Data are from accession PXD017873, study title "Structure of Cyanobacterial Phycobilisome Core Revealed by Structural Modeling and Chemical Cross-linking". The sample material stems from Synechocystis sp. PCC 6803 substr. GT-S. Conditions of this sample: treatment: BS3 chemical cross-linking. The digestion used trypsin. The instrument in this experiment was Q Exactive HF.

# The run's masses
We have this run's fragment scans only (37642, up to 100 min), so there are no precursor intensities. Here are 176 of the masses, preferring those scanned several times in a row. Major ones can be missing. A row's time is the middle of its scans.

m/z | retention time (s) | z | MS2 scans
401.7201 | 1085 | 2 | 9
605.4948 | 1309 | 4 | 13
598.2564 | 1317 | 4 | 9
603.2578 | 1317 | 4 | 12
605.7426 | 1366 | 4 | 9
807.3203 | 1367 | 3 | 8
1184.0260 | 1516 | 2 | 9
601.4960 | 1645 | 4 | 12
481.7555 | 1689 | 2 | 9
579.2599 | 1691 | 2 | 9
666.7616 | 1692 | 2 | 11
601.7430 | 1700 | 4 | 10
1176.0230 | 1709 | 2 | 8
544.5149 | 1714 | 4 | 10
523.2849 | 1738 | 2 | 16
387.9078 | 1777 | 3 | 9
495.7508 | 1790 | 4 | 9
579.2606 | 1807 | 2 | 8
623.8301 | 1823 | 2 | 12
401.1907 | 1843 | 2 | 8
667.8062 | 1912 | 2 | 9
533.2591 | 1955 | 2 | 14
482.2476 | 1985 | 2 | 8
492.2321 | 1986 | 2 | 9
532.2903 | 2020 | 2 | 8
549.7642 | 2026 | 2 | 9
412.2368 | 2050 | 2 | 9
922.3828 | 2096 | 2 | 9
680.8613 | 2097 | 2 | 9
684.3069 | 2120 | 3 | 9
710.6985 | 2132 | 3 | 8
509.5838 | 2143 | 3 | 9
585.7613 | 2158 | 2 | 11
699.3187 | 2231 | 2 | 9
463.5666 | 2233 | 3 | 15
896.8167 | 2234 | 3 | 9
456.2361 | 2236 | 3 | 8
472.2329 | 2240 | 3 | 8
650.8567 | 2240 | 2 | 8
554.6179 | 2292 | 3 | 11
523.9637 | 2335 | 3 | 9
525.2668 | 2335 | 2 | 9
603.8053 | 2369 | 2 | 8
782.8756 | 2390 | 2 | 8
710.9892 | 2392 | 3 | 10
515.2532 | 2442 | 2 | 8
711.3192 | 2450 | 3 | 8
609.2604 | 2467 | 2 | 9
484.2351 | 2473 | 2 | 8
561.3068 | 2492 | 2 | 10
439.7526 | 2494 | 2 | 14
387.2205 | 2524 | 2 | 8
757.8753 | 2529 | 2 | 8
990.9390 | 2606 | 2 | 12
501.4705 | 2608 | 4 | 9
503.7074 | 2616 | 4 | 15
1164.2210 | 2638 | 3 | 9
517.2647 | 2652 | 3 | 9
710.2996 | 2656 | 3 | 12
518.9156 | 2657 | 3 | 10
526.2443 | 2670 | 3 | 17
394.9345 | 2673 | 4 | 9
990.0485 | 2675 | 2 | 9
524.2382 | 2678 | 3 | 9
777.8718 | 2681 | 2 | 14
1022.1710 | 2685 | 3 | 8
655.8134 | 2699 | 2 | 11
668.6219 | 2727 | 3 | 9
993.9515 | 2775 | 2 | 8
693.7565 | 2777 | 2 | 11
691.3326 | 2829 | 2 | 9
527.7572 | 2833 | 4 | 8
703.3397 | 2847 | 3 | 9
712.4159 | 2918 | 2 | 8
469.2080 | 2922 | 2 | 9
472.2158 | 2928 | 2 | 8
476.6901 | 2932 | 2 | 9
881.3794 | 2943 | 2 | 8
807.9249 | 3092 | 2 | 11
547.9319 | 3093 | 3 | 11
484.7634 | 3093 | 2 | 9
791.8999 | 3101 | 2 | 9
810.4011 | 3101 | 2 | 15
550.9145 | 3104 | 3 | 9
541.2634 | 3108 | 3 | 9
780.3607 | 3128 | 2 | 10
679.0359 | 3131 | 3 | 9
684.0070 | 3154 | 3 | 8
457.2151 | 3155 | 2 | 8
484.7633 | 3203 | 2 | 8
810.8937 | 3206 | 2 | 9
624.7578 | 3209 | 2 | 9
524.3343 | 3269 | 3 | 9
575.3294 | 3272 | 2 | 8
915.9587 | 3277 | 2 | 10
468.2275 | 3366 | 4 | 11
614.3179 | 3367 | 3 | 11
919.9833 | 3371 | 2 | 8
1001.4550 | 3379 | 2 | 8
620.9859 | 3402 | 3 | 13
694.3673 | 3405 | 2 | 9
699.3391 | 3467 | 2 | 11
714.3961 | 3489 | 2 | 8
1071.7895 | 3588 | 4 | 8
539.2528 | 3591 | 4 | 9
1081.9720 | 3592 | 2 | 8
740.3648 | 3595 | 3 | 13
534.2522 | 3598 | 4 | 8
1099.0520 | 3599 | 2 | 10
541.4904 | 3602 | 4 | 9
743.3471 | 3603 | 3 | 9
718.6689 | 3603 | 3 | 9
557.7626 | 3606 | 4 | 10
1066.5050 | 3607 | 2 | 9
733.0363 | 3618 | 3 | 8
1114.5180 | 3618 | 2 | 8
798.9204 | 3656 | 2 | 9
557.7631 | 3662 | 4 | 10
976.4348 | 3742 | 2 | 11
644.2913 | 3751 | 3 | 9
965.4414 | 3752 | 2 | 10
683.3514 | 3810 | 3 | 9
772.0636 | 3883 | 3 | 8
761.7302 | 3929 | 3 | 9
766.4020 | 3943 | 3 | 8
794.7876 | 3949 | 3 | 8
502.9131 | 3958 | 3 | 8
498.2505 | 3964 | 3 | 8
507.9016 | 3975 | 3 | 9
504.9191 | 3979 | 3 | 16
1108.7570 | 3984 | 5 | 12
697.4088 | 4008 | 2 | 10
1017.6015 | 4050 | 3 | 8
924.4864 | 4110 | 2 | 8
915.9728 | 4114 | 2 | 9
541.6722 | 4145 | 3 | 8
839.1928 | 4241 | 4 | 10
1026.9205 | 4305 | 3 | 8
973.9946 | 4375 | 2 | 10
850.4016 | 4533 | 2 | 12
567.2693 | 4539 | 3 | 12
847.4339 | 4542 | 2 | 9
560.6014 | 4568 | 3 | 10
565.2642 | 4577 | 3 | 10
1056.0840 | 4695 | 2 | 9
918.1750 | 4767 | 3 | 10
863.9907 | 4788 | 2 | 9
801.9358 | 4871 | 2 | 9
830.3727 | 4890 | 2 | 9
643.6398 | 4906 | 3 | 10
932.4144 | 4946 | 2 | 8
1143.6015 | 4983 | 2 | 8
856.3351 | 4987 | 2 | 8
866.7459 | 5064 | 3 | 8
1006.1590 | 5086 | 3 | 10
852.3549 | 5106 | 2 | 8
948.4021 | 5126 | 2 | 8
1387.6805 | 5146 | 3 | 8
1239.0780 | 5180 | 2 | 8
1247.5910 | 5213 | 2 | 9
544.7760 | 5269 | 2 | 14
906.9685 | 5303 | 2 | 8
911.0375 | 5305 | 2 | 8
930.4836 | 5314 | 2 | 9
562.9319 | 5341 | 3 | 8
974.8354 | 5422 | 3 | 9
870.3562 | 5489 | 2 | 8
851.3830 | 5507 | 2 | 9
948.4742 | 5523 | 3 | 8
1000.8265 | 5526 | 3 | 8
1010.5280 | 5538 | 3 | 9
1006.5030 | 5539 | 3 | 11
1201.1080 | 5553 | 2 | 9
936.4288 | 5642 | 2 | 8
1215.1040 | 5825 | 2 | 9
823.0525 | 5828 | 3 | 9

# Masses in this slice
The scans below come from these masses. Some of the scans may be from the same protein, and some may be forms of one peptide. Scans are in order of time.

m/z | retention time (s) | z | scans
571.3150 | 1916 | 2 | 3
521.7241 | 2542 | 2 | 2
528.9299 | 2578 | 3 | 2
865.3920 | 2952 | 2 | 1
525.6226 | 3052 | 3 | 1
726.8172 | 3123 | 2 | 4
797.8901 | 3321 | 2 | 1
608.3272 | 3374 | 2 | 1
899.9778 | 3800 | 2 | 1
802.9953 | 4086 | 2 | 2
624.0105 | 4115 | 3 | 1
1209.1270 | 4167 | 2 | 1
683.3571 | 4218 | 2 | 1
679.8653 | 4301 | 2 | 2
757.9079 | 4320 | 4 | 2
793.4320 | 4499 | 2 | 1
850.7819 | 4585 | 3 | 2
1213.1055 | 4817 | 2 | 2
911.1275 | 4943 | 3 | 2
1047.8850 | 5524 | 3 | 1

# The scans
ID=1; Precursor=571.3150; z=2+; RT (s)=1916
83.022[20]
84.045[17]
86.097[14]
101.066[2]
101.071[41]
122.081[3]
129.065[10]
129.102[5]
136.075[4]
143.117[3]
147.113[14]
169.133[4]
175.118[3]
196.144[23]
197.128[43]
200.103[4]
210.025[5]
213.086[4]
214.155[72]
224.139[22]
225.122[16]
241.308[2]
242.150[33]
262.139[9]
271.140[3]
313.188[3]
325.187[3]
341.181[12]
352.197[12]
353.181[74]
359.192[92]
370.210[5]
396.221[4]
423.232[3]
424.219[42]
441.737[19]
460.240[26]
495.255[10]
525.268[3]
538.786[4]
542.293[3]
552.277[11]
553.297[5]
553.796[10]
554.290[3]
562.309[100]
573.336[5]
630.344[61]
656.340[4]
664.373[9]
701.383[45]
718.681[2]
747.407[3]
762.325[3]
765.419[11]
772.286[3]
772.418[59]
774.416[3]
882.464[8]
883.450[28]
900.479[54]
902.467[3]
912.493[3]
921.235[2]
Ions assigned:
84.045 immonium Q-17
86.097 immonium L/I
101.071 a1
129.065 AG internal
129.102 y1-18
147.113 y1
200.103 QA internal
213.086 PD internal
214.155 a2
224.139 b2-18
225.122 b2-17
242.150 b2
262.139 y2
271.140 QAA internal
313.188 IQA internal
341.181 y3-18
352.197 b3-18
353.181 b3-17
359.192 y3
370.210 b3
423.232 b4-18
424.219 b4-17
441.737 y9-18^2
460.240 y4
495.255 b5-17
552.277 b6-17
562.309 precursor-18^2
630.344 y6
664.373 b7-18
701.383 y7
765.419 b8-18
772.418 y8
882.464 y9-18
883.450 y9-17
900.479 y9
Candidates: {"QIQAAGLTPDK": "99%"}
From: Negative aliphatic amidase regulator (amiC, P74390)

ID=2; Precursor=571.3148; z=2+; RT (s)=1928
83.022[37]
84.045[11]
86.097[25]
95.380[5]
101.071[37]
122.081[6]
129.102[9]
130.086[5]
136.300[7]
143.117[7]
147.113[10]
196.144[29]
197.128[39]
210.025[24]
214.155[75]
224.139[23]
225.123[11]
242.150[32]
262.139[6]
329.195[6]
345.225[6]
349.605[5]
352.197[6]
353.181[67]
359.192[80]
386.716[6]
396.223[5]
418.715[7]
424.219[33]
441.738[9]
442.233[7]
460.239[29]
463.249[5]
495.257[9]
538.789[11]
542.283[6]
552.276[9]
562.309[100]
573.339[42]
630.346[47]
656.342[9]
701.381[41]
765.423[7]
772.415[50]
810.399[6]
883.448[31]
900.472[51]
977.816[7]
The same precursor as scan 1 and at about the same time. Shared peaks include scan 1's y1, y2, y3, y4, y6, y7, y8 and y9.
Ions assigned:
84.045 immonium Q-17
86.097 immonium L/I
101.071 a1
129.102 y1-18
130.086 y1-17
147.113 y1
214.155 a2
224.139 b2-18
225.123 b2-17
242.150 b2
262.139 y2
352.197 b3-18
353.181 b3-17
359.192 y3
386.716 y8^2
424.219 b4-17
441.738 y9-18^2
442.233 y4-18
460.239 y4
495.257 b5-17
552.276 b6-17
562.309 precursor-18^2
630.346 y6
701.381 y7
765.423 b8-18
772.415 y8
883.448 y9-17
900.472 y9
Candidates: {"QIQAAGLTPDK": "99%"}
From: Negative aliphatic amidase regulator (amiC, P74390)

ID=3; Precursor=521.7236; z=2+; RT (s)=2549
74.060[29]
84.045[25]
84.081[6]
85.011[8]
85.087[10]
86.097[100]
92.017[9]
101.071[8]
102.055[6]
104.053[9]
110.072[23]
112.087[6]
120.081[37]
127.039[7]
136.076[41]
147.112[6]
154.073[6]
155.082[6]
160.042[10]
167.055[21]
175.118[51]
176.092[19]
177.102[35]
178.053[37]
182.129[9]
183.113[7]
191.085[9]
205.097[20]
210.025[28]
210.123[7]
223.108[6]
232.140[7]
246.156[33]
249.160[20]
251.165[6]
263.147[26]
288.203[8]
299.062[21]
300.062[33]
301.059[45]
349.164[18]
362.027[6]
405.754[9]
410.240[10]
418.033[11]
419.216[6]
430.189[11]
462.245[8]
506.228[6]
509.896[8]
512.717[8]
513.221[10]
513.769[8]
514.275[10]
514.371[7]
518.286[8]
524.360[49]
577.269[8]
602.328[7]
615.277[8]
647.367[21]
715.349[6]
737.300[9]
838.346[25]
Ions assigned:
74.060 immonium T
112.087 immonium R-17
120.081 immonium F
175.118 y1
177.102 a2
205.097 b2
462.245 y3
512.717 precursor-18^2
577.269 y4
737.300 y5
838.346 y6
Candidates: {"GFTC[+57.0215]DWTR": "98%"}
From: Negative aliphatic amidase regulator (amiC, P74390)

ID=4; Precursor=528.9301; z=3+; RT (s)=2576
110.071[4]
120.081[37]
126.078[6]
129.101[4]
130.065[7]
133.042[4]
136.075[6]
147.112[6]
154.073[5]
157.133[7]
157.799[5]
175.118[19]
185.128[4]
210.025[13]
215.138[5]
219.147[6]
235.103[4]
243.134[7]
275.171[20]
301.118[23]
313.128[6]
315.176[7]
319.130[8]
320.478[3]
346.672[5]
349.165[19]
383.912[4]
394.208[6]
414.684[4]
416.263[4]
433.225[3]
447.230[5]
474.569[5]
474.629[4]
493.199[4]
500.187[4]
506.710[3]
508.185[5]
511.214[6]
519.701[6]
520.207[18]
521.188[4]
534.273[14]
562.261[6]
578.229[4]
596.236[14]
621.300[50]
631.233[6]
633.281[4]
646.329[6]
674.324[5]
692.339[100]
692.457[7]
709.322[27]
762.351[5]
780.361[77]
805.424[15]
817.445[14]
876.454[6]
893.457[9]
Ions assigned:
110.071 immonium H
129.101 y1-18
133.042 immonium C(cam)
147.112 y1
157.133 AL-28 internal
185.128 AL internal
275.171 y3
301.118 b3
346.672 y7^2
394.208 y8-18^2
447.230 b9^2
508.185 b5-17
534.273 y5
578.229 b6-18
596.236 b6
621.300 y6
674.324 y7-18
692.339 y7
709.322 b7
762.351 b8-18
780.361 b8
805.424 y8
876.454 y9
893.457 b9
Candidates: {"NDAHSALAIASC[+57.0215]VGAK": "99%"}
From: Photosystem I biogenesis protein BtpA (btpA, P72966)

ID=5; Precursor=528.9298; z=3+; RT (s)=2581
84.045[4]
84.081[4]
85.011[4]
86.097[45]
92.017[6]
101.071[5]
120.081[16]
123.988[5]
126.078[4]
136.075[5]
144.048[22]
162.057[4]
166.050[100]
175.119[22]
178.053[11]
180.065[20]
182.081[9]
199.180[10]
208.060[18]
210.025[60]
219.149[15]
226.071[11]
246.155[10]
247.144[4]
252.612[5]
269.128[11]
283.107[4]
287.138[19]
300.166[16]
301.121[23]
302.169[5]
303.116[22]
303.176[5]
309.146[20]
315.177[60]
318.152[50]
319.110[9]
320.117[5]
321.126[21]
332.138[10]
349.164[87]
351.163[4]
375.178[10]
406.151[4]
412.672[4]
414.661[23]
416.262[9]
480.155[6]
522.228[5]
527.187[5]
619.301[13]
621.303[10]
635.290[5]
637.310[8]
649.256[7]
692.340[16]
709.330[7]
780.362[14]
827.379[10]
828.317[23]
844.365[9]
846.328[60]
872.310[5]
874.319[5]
The same precursor as scan 4 and at about the same time. Recurring here: that scan's b7, b8, y6 and y7.
Ions assigned:
84.081 immonium K-17
86.097 immonium L/I
283.107 b3-18
621.303 y6
692.340 y7
709.330 b7
780.362 b8
Candidates: {"NDAHSALAIASC[+57.0215]VGAK": "90%"}
From: Photosystem I biogenesis protein BtpA (btpA, P72966)

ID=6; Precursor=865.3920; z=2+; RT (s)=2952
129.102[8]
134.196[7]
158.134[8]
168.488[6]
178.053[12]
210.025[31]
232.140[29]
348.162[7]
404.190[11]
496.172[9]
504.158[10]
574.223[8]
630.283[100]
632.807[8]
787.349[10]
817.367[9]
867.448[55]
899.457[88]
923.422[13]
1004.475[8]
Ions assigned: none made
Candidates: none found

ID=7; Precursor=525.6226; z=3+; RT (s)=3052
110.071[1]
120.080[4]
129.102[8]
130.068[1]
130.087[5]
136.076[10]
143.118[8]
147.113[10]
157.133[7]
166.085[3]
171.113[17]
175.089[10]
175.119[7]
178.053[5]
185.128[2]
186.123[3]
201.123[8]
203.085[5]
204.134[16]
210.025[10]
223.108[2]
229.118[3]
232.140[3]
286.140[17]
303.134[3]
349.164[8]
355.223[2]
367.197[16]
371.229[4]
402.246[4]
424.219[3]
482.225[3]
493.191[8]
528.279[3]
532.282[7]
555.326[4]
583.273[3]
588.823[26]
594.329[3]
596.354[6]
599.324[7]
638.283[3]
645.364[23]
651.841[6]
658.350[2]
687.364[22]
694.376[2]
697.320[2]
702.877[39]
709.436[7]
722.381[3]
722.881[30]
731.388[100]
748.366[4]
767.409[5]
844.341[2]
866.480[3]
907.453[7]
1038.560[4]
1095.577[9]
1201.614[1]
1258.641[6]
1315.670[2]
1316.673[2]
Ions assigned:
129.102 y1-18
130.087 y1-17
136.076 immonium Y
143.118 a2
147.113 y1
171.113 b2
186.123 y2-18
201.123 DI-28 internal
204.134 y2
229.118 DI internal
286.140 b3
349.164 y6^2
367.197 y3
532.282 y9^2
583.273 y5
588.823 y10^2
645.364 y11^2
697.320 y6
702.877 y12^2
722.381 y13-18^2
722.881 y13-17^2
731.388 y13^2
907.453 y8
Candidates: {"LGDILRPLNSEYGK": "99%"}
From: Photosystem II reaction center protein H (psbH, P14835)

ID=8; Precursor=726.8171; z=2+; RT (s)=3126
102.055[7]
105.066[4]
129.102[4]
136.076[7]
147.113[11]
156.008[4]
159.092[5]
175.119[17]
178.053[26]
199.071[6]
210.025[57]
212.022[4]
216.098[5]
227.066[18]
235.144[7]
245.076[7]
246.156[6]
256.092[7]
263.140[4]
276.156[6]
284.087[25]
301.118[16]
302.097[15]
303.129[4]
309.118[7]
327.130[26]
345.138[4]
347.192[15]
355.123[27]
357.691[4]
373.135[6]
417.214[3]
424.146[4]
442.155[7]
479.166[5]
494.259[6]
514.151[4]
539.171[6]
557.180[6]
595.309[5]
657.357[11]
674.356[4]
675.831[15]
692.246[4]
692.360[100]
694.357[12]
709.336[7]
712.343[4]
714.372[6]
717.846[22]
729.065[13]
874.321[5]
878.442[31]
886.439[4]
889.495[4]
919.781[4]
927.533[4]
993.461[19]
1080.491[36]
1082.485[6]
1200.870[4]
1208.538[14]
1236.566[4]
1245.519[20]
Ions assigned:
102.055 a1
129.102 y1-18
147.113 y1
159.092 immonium W
216.098 GAS internal
227.066 b2-18
245.076 b2
276.156 y2
284.087 b3-18
302.097 b3
345.138 a4
347.192 y3
355.123 b4-18
373.135 b4
417.214 PTFA internal
442.155 b5-18
494.259 y4
557.180 b6-18
595.309 y5
674.356 y6-18
692.360 y6
878.442 y7
993.461 y8
1080.491 y9
1208.538 y11
Candidates: {"EDGASDWPTFAEK": "99%"}
From: Negative aliphatic amidase regulator (amiC, P74390)

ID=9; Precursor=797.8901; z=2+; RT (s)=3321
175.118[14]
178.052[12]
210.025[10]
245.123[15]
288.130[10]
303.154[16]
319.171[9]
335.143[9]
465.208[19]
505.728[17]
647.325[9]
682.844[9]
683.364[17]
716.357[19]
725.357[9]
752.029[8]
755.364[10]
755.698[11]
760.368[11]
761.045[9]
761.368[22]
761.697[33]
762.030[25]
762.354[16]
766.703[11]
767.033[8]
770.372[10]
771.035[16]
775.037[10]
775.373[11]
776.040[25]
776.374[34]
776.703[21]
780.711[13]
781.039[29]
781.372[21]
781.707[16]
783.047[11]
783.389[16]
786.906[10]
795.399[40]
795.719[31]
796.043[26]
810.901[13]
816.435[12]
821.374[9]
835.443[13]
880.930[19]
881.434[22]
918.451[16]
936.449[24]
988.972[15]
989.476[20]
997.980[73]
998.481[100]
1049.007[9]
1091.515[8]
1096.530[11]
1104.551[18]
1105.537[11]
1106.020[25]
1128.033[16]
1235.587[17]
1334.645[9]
Ions assigned:
175.118 y1
716.357 y13^2
918.451 y8
1104.551 y10
1235.587 y11
1334.645 y12
Candidates: {"YPVMSVSVAEEEVR": "90%"}
From: Negative aliphatic amidase regulator (amiC, P74390)

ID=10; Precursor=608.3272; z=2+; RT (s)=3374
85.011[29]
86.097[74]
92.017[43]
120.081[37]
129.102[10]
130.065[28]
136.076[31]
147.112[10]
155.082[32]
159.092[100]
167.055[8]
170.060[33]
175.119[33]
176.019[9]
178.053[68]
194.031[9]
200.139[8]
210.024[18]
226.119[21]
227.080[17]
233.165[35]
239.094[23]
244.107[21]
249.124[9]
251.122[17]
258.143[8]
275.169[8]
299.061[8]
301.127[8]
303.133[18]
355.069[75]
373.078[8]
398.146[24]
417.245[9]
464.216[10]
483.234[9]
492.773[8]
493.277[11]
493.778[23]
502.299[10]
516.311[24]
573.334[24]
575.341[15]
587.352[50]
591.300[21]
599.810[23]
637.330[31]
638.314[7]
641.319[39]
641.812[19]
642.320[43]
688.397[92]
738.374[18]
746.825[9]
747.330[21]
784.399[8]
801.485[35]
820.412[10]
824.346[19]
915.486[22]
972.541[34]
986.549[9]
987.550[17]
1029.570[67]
Ions assigned:
86.097 immonium L/I
159.092 immonium W
175.119 y1
244.107 b2
301.127 b3
398.146 b4-17
417.245 y3
516.311 y4
587.352 y5
599.810 precursor-17^2
688.397 y6
801.485 y7
972.541 y9
1029.570 y10
Candidates: {"WGGNLTAVIER": "99%"}
From: Photosystem I biogenesis protein BtpA (btpA, P72966)

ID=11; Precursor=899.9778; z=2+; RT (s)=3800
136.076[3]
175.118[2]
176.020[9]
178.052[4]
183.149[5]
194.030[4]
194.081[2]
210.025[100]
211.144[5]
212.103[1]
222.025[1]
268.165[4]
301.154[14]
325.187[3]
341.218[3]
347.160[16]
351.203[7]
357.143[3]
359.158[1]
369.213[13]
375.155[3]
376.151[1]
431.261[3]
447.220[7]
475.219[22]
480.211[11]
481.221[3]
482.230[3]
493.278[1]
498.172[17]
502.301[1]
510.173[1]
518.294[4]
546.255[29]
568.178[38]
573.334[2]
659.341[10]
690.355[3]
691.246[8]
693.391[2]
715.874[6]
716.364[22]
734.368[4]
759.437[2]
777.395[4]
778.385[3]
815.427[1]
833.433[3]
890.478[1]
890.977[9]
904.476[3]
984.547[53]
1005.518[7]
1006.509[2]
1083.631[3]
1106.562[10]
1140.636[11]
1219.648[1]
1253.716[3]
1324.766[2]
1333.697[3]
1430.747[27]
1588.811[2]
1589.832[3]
Ions assigned:
175.118 y1
183.149 a2
211.144 b2
268.165 b3
325.187 PNL internal
341.218 a4
351.203 b4-18
369.213 b4
518.294 y4
693.391 b7
715.874 y13^2
716.364 y6-18
734.368 y6
815.427 y7-18
833.433 y7
890.977 precursor-18^2
904.476 y8
1005.518 y9
1106.562 y10
1219.648 y11
1333.697 y12
1430.747 y13
1588.811 y15
Candidates: {"PLGTPNLTTAVTDTIER": "99%"}
From: Photosystem I biogenesis protein BtpA (btpA, P72966)

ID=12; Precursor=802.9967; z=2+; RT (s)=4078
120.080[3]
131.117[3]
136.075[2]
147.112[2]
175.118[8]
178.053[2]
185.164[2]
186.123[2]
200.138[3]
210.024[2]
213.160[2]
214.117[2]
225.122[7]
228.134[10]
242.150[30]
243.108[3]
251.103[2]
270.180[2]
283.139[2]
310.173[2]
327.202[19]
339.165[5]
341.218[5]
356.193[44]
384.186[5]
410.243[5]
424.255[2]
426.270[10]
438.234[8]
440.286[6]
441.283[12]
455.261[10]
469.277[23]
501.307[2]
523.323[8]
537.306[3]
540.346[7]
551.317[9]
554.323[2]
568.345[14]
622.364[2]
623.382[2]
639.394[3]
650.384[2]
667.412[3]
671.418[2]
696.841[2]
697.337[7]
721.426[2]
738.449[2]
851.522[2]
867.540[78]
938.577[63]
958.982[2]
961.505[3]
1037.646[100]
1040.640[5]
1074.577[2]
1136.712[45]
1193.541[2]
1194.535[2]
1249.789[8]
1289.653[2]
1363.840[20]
Ions assigned:
175.118 y1
185.164 LV-28 internal
186.123 NV-28 internal
200.138 NL-28 internal
213.160 LV internal
214.117 NV internal
225.122 b2-17
228.134 NL internal
242.150 b2
243.108 QN internal
270.180 VVA internal
327.202 NLV internal
339.165 b3-17
356.193 b3
426.270 NLVV internal
440.286 INVL internal
441.283 a4
455.261 QNLV internal
469.277 b4
540.346 a5
551.317 b5-17
568.345 b5
650.384 b6-17
667.412 b6
671.418 y6
721.426 b7-17
738.449 b7
867.540 y8
938.577 y9
1037.646 y10
1136.712 y11
1249.789 y12
1363.840 y13
Candidates: {"LQNLVVAPVGINVLR": "99%"}
From: Photosystem I biogenesis protein BtpA (btpA, P72966)

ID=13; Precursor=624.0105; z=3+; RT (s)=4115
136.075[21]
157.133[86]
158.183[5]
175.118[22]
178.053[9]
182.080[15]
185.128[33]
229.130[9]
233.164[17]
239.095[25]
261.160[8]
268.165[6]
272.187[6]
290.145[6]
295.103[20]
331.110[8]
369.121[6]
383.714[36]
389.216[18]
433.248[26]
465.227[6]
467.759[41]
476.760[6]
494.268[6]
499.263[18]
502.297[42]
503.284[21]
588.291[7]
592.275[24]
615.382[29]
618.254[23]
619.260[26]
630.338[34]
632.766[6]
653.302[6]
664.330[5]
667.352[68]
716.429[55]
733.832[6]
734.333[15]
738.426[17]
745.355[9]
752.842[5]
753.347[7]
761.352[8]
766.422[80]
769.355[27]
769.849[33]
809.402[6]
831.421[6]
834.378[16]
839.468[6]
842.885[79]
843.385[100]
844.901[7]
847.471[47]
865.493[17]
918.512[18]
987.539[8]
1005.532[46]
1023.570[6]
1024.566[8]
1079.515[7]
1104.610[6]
Ions assigned:
175.118 y1
268.165 PAV internal
290.145 y2
383.714 b7^2
389.216 y3
433.248 b8^2
467.759 b9-18^2
476.760 b9^2
494.268 y9-18^2
499.263 b4
502.297 y4
503.284 b10-18^2
615.382 y5
667.352 b6
716.429 y6
738.426 a7
766.422 b7
847.471 y7
865.493 b8
918.512 y8
987.539 y9-18
1005.532 y9
1023.570 b10
1104.610 y10
Candidates: {"QRVDPAVVSAMTLIVDR": "99%"}
From: Photosystem I biogenesis protein BtpA (btpA, P72966)

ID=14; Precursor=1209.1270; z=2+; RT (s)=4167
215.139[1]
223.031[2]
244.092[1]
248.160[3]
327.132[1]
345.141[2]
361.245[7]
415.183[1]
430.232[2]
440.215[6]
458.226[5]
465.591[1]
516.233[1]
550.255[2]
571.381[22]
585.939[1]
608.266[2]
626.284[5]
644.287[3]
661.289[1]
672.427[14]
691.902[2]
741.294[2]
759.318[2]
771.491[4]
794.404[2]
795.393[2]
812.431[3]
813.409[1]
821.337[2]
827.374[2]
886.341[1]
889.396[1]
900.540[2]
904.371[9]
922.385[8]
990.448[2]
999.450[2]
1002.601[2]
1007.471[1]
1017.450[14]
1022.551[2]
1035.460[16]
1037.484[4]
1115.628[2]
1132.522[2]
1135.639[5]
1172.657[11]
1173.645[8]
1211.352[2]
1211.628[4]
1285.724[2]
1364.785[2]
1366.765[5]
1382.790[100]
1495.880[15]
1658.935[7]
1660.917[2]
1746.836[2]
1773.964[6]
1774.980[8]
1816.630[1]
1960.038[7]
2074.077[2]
Ions assigned:
215.139 TL internal
244.092 b3
248.160 y2
327.132 b4-18
345.141 b4
361.245 y3
415.183 LGED internal
430.232 a5
440.215 b5-18
458.226 b5
571.381 y5
626.284 b7-18
644.287 b7
672.427 y6
691.902 y13^2
741.294 b8-18
759.318 b8
771.491 y7
900.540 y8
904.371 b9-18
922.385 b9
1007.471 a10
1017.450 b10-18
1035.460 b10
1115.628 y10
1132.522 b11
1172.657 y11
1285.724 y12
1364.785 y13-18
1382.790 y13
1495.880 y14
1658.935 y15
1773.964 y16
1774.980 y16 iso1
1960.038 y18
Candidates: {"GGETLGEDYLPLGNTEVTPIITK": "99%"}
From: Negative aliphatic amidase regulator (amiC, P74390)

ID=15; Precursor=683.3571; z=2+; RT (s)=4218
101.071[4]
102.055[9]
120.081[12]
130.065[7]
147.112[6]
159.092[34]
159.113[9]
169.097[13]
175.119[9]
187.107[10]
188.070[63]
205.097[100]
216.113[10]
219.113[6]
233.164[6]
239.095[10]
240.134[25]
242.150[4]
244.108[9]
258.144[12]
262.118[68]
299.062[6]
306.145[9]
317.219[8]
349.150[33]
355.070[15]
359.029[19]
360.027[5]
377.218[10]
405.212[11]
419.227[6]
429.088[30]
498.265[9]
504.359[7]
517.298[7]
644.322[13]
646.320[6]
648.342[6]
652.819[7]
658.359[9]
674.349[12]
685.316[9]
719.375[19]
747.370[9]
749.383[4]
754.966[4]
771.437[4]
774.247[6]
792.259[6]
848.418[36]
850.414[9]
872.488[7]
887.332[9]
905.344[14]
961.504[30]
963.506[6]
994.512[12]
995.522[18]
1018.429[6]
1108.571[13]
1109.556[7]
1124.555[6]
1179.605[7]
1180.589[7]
Ions assigned:
102.055 immonium E
120.081 immonium F
147.112 y1
159.113 a2
169.097 b2-18
187.107 b2
240.134 b3-18
258.144 b3
306.145 SAF internal
317.219 y3
377.218 a4
405.212 b4
419.227 SAFI internal
517.298 y5
648.342 y6
674.349 precursor-18^2
719.375 y7
848.418 y8
961.504 y9
1108.571 y10
1179.605 y11
Candidates: {"VSAFIEAMAEGLK": "99%"}
From: Photosystem I biogenesis protein BtpA (btpA, P72966)

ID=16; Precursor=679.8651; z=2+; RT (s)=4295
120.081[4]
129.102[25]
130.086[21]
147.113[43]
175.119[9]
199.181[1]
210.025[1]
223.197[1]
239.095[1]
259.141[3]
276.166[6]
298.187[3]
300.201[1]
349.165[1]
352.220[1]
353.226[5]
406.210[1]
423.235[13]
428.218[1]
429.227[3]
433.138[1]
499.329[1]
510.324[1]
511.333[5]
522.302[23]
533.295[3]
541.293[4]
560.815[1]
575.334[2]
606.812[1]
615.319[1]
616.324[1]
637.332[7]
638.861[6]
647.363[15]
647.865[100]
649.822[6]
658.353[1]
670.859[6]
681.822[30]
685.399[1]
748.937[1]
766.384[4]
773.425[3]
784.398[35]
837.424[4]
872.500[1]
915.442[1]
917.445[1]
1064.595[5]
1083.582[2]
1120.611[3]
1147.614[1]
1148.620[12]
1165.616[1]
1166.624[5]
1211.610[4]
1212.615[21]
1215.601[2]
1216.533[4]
Ions assigned: none made
Candidates: unassigned

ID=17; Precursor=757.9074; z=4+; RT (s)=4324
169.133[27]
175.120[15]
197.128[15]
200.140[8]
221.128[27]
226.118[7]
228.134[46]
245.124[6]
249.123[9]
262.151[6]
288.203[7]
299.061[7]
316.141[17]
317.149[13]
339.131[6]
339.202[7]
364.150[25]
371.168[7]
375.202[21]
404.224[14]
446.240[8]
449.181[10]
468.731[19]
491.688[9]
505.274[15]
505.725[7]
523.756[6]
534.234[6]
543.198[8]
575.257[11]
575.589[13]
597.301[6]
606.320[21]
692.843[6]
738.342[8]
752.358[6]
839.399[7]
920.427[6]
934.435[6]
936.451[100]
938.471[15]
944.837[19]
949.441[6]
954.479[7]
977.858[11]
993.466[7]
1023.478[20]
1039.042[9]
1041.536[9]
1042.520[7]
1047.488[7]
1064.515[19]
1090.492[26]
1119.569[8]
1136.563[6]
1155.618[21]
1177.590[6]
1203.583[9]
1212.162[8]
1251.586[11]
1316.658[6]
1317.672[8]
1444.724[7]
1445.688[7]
Ions assigned: none made
Candidates: no reliable match

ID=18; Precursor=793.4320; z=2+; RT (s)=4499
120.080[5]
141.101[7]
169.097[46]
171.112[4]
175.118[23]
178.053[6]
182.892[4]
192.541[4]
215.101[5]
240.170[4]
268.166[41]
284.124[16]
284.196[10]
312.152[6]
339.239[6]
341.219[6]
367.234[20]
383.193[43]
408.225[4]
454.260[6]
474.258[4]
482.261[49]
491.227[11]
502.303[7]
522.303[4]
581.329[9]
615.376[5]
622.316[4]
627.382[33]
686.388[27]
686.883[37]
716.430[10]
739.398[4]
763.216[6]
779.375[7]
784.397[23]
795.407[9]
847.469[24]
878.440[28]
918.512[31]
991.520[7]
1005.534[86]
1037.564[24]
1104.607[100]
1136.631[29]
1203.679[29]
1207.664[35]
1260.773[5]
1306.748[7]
Relative to scan 13, this peptide measures about 284.16 Da lighter. The peaks in common include scan 13's y1, y4, y5, y6, y7, y8, y9 and y10. Moved by the same mass: that scan's b4 to 215.101 (b2 here), b6 to 383.193 (b4 here), b7 to 482.261 (b5 here), b8 to 581.329 (b6 here), b10 to 739.398 (b8 here).
Ions assigned:
141.101 PA-28 internal
169.097 PA internal
171.112 AV internal
175.118 y1
215.101 b2
268.166 PAV internal
284.124 DPA internal
312.152 b3
367.234 PAVV internal
383.193 b4
482.261 b5
502.303 y4
581.329 b6
615.376 y5
686.388 y13^2
716.430 y6
739.398 b8
847.469 y7
918.512 y8
1005.534 y9
1104.607 y10
1203.679 y11
Candidates: {"VDPAVVSAMTLIVDR": "99%"}
From: Photosystem I biogenesis protein BtpA (btpA, P72966)

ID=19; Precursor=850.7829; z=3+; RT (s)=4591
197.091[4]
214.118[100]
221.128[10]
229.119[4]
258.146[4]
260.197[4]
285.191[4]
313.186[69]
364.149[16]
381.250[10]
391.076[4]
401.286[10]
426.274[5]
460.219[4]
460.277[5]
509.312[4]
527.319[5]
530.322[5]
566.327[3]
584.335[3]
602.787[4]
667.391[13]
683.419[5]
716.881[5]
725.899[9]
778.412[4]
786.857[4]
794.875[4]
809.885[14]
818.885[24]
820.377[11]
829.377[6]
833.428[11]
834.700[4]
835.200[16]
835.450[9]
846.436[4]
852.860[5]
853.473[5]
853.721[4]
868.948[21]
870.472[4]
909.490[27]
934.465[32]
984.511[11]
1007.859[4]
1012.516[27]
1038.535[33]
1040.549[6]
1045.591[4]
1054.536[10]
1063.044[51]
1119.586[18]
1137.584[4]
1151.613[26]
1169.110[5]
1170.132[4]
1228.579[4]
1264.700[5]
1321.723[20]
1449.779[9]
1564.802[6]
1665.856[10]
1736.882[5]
Ions assigned:
197.091 b2-17
214.118 b2
258.146 TGV internal
285.191 a3
313.186 b3
401.286 y3
426.274 b4
509.312 b5-18
527.319 b5
530.322 y4
566.327 b6-18
584.335 b6
667.391 y5
683.419 b7
716.881 y13-17^2
833.428 y15^2
835.450 y7-17
868.948 y16^2
909.490 y8
934.465 y17^2
1012.516 y19^2
1038.535 y9
1054.536 y20-17^2
1063.044 y20^2
1119.586 y21^2
1151.613 y10
1169.110 y22^2
1264.700 y11
1321.723 y12
1449.779 y13
1564.802 y14
1665.856 y15
1736.882 y16
Candidates: {"VNVLTGVMATDQGLIEGNAHELLR": "99%"}
From: Photosystem I biogenesis protein BtpA (btpA, P72966)

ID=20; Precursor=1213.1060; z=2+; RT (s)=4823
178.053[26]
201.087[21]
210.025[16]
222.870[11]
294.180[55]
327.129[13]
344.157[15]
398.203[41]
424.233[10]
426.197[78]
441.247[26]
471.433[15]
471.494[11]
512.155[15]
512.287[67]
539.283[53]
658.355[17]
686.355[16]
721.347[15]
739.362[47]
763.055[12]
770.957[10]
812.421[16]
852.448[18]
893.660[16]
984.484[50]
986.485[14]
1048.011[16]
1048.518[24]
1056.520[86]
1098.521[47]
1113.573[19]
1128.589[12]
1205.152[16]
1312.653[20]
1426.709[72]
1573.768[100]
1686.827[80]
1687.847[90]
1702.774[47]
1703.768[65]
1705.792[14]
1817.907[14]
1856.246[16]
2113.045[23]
Ions assigned:
201.087 b2
294.180 y2
327.129 PDGG internal
426.197 PDGGV internal
441.247 y3
512.287 y4
539.283 PDGGVI internal
721.347 b8-18
739.362 b8
812.421 y7
852.448 b9
984.484 y9
1048.011 y20-17^2
1048.518 y20-17^2 iso1
1056.520 y20^2
1098.521 y10
1113.573 b11
1312.653 y12
1426.709 y13
1573.768 y14
1686.827 y15
Candidates: {"EALPDGGVIFNTLNGDSNVAFFK": "99%"}
From: Negative aliphatic amidase regulator (amiC, P74390)

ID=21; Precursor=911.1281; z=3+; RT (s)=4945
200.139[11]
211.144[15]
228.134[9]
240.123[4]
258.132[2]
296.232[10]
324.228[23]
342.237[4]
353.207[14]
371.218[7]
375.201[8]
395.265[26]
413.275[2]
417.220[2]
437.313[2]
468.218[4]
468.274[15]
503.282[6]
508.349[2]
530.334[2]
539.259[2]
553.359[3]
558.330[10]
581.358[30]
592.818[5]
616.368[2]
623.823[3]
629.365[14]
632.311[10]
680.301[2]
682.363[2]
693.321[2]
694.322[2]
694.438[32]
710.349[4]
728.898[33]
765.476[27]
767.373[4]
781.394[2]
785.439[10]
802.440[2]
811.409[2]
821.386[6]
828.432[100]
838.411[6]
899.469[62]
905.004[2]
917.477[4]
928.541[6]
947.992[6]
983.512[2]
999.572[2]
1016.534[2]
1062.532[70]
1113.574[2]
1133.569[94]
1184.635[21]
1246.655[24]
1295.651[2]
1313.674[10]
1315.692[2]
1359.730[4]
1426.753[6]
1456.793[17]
Ions assigned:
200.139 a2
228.134 b2
375.201 b3
468.218 PNQQ internal
503.282 y4
592.818 y10^2
616.368 y5
710.349 PNQQIE internal
767.373 b7
802.440 y6
821.386 b8-17
838.411 b8
899.469 y7-18
917.477 y7
1016.534 y8
1184.635 y10
1295.651 y11-18
1313.674 y11
1426.753 y12
Candidates: {"NIFYTGAAPNQQIEPAVDWLLENK": "98%"}
From: Negative aliphatic amidase regulator (amiC, P74390)

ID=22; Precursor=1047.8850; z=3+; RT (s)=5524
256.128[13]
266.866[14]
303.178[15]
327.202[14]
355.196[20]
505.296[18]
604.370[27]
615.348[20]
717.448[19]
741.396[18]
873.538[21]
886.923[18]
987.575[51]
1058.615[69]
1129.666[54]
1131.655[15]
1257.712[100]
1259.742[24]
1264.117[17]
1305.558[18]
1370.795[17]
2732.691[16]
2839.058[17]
Ions assigned:
256.128 b3
327.202 a4
355.196 b4
505.296 y5
604.370 y6
615.348 b6
717.448 y7
741.396 b8-18
873.538 y9
987.575 y10
1058.615 y11
1257.712 y13
1370.795 y14
Candidates: {"GTPVFIGSGADEDNIGQLIQAANGVIVASSLK": "90%"}
From: Photosystem I biogenesis protein BtpA (btpA, P72966)

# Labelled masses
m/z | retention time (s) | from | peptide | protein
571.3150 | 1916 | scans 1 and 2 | QIQAAGLTPDK | amiC
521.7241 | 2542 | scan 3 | GFTC[+57.0215]DWTR | amiC
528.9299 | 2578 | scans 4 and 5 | NDAHSALAIASC[+57.0215]VGAK | btpA
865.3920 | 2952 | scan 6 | unknown | -
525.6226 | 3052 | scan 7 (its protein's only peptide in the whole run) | LGDILRPLNSEYGK | psbH (rests on one peptide)
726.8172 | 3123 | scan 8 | EDGASDWPTFAEK | amiC
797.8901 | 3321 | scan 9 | YPVMSVSVAEEEVR | amiC
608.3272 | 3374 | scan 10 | WGGNLTAVIER | btpA
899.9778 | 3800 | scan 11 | PLGTPNLTTAVTDTIER | btpA
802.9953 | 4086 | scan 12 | LQNLVVAPVGINVLR | btpA
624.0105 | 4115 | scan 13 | QRVDPAVVSAMTLIVDR | btpA
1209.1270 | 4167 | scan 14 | GGETLGEDYLPLGNTEVTPIITK | amiC
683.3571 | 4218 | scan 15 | VSAFIEAMAEGLK | btpA
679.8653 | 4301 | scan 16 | unknown | -
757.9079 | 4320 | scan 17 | unknown | -
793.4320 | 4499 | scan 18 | VDPAVVSAMTLIVDR | btpA
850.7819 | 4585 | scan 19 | VNVLTGVMATDQGLIEGNAHELLR | btpA
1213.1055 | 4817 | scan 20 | EALPDGGVIFNTLNGDSNVAFFK | amiC
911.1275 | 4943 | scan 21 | NIFYTGAAPNQQIEPAVDWLLENK | amiC
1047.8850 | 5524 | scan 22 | GTPVFIGSGADEDNIGQLIQAANGVIVASSLK | btpA

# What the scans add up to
- Scans 1, 2, 3, 8, 9, 14, 20 and 21: 7 peptides of Negative aliphatic amidase regulator (amiC, P74390). These scans cover residues 102-114, 164-187, 216-238, 241-288 and 427-434 of its 446 residues.
- Scans 4, 5, 10, 11, 12, 13, 15, 18, 19 and 22: 9 peptides of Photosystem I biogenesis protein BtpA (btpA, P72966). These scans cover residues 28-38, 67-114, 118-141, 163-179, 210-241 and 255-267 of its 287 residues.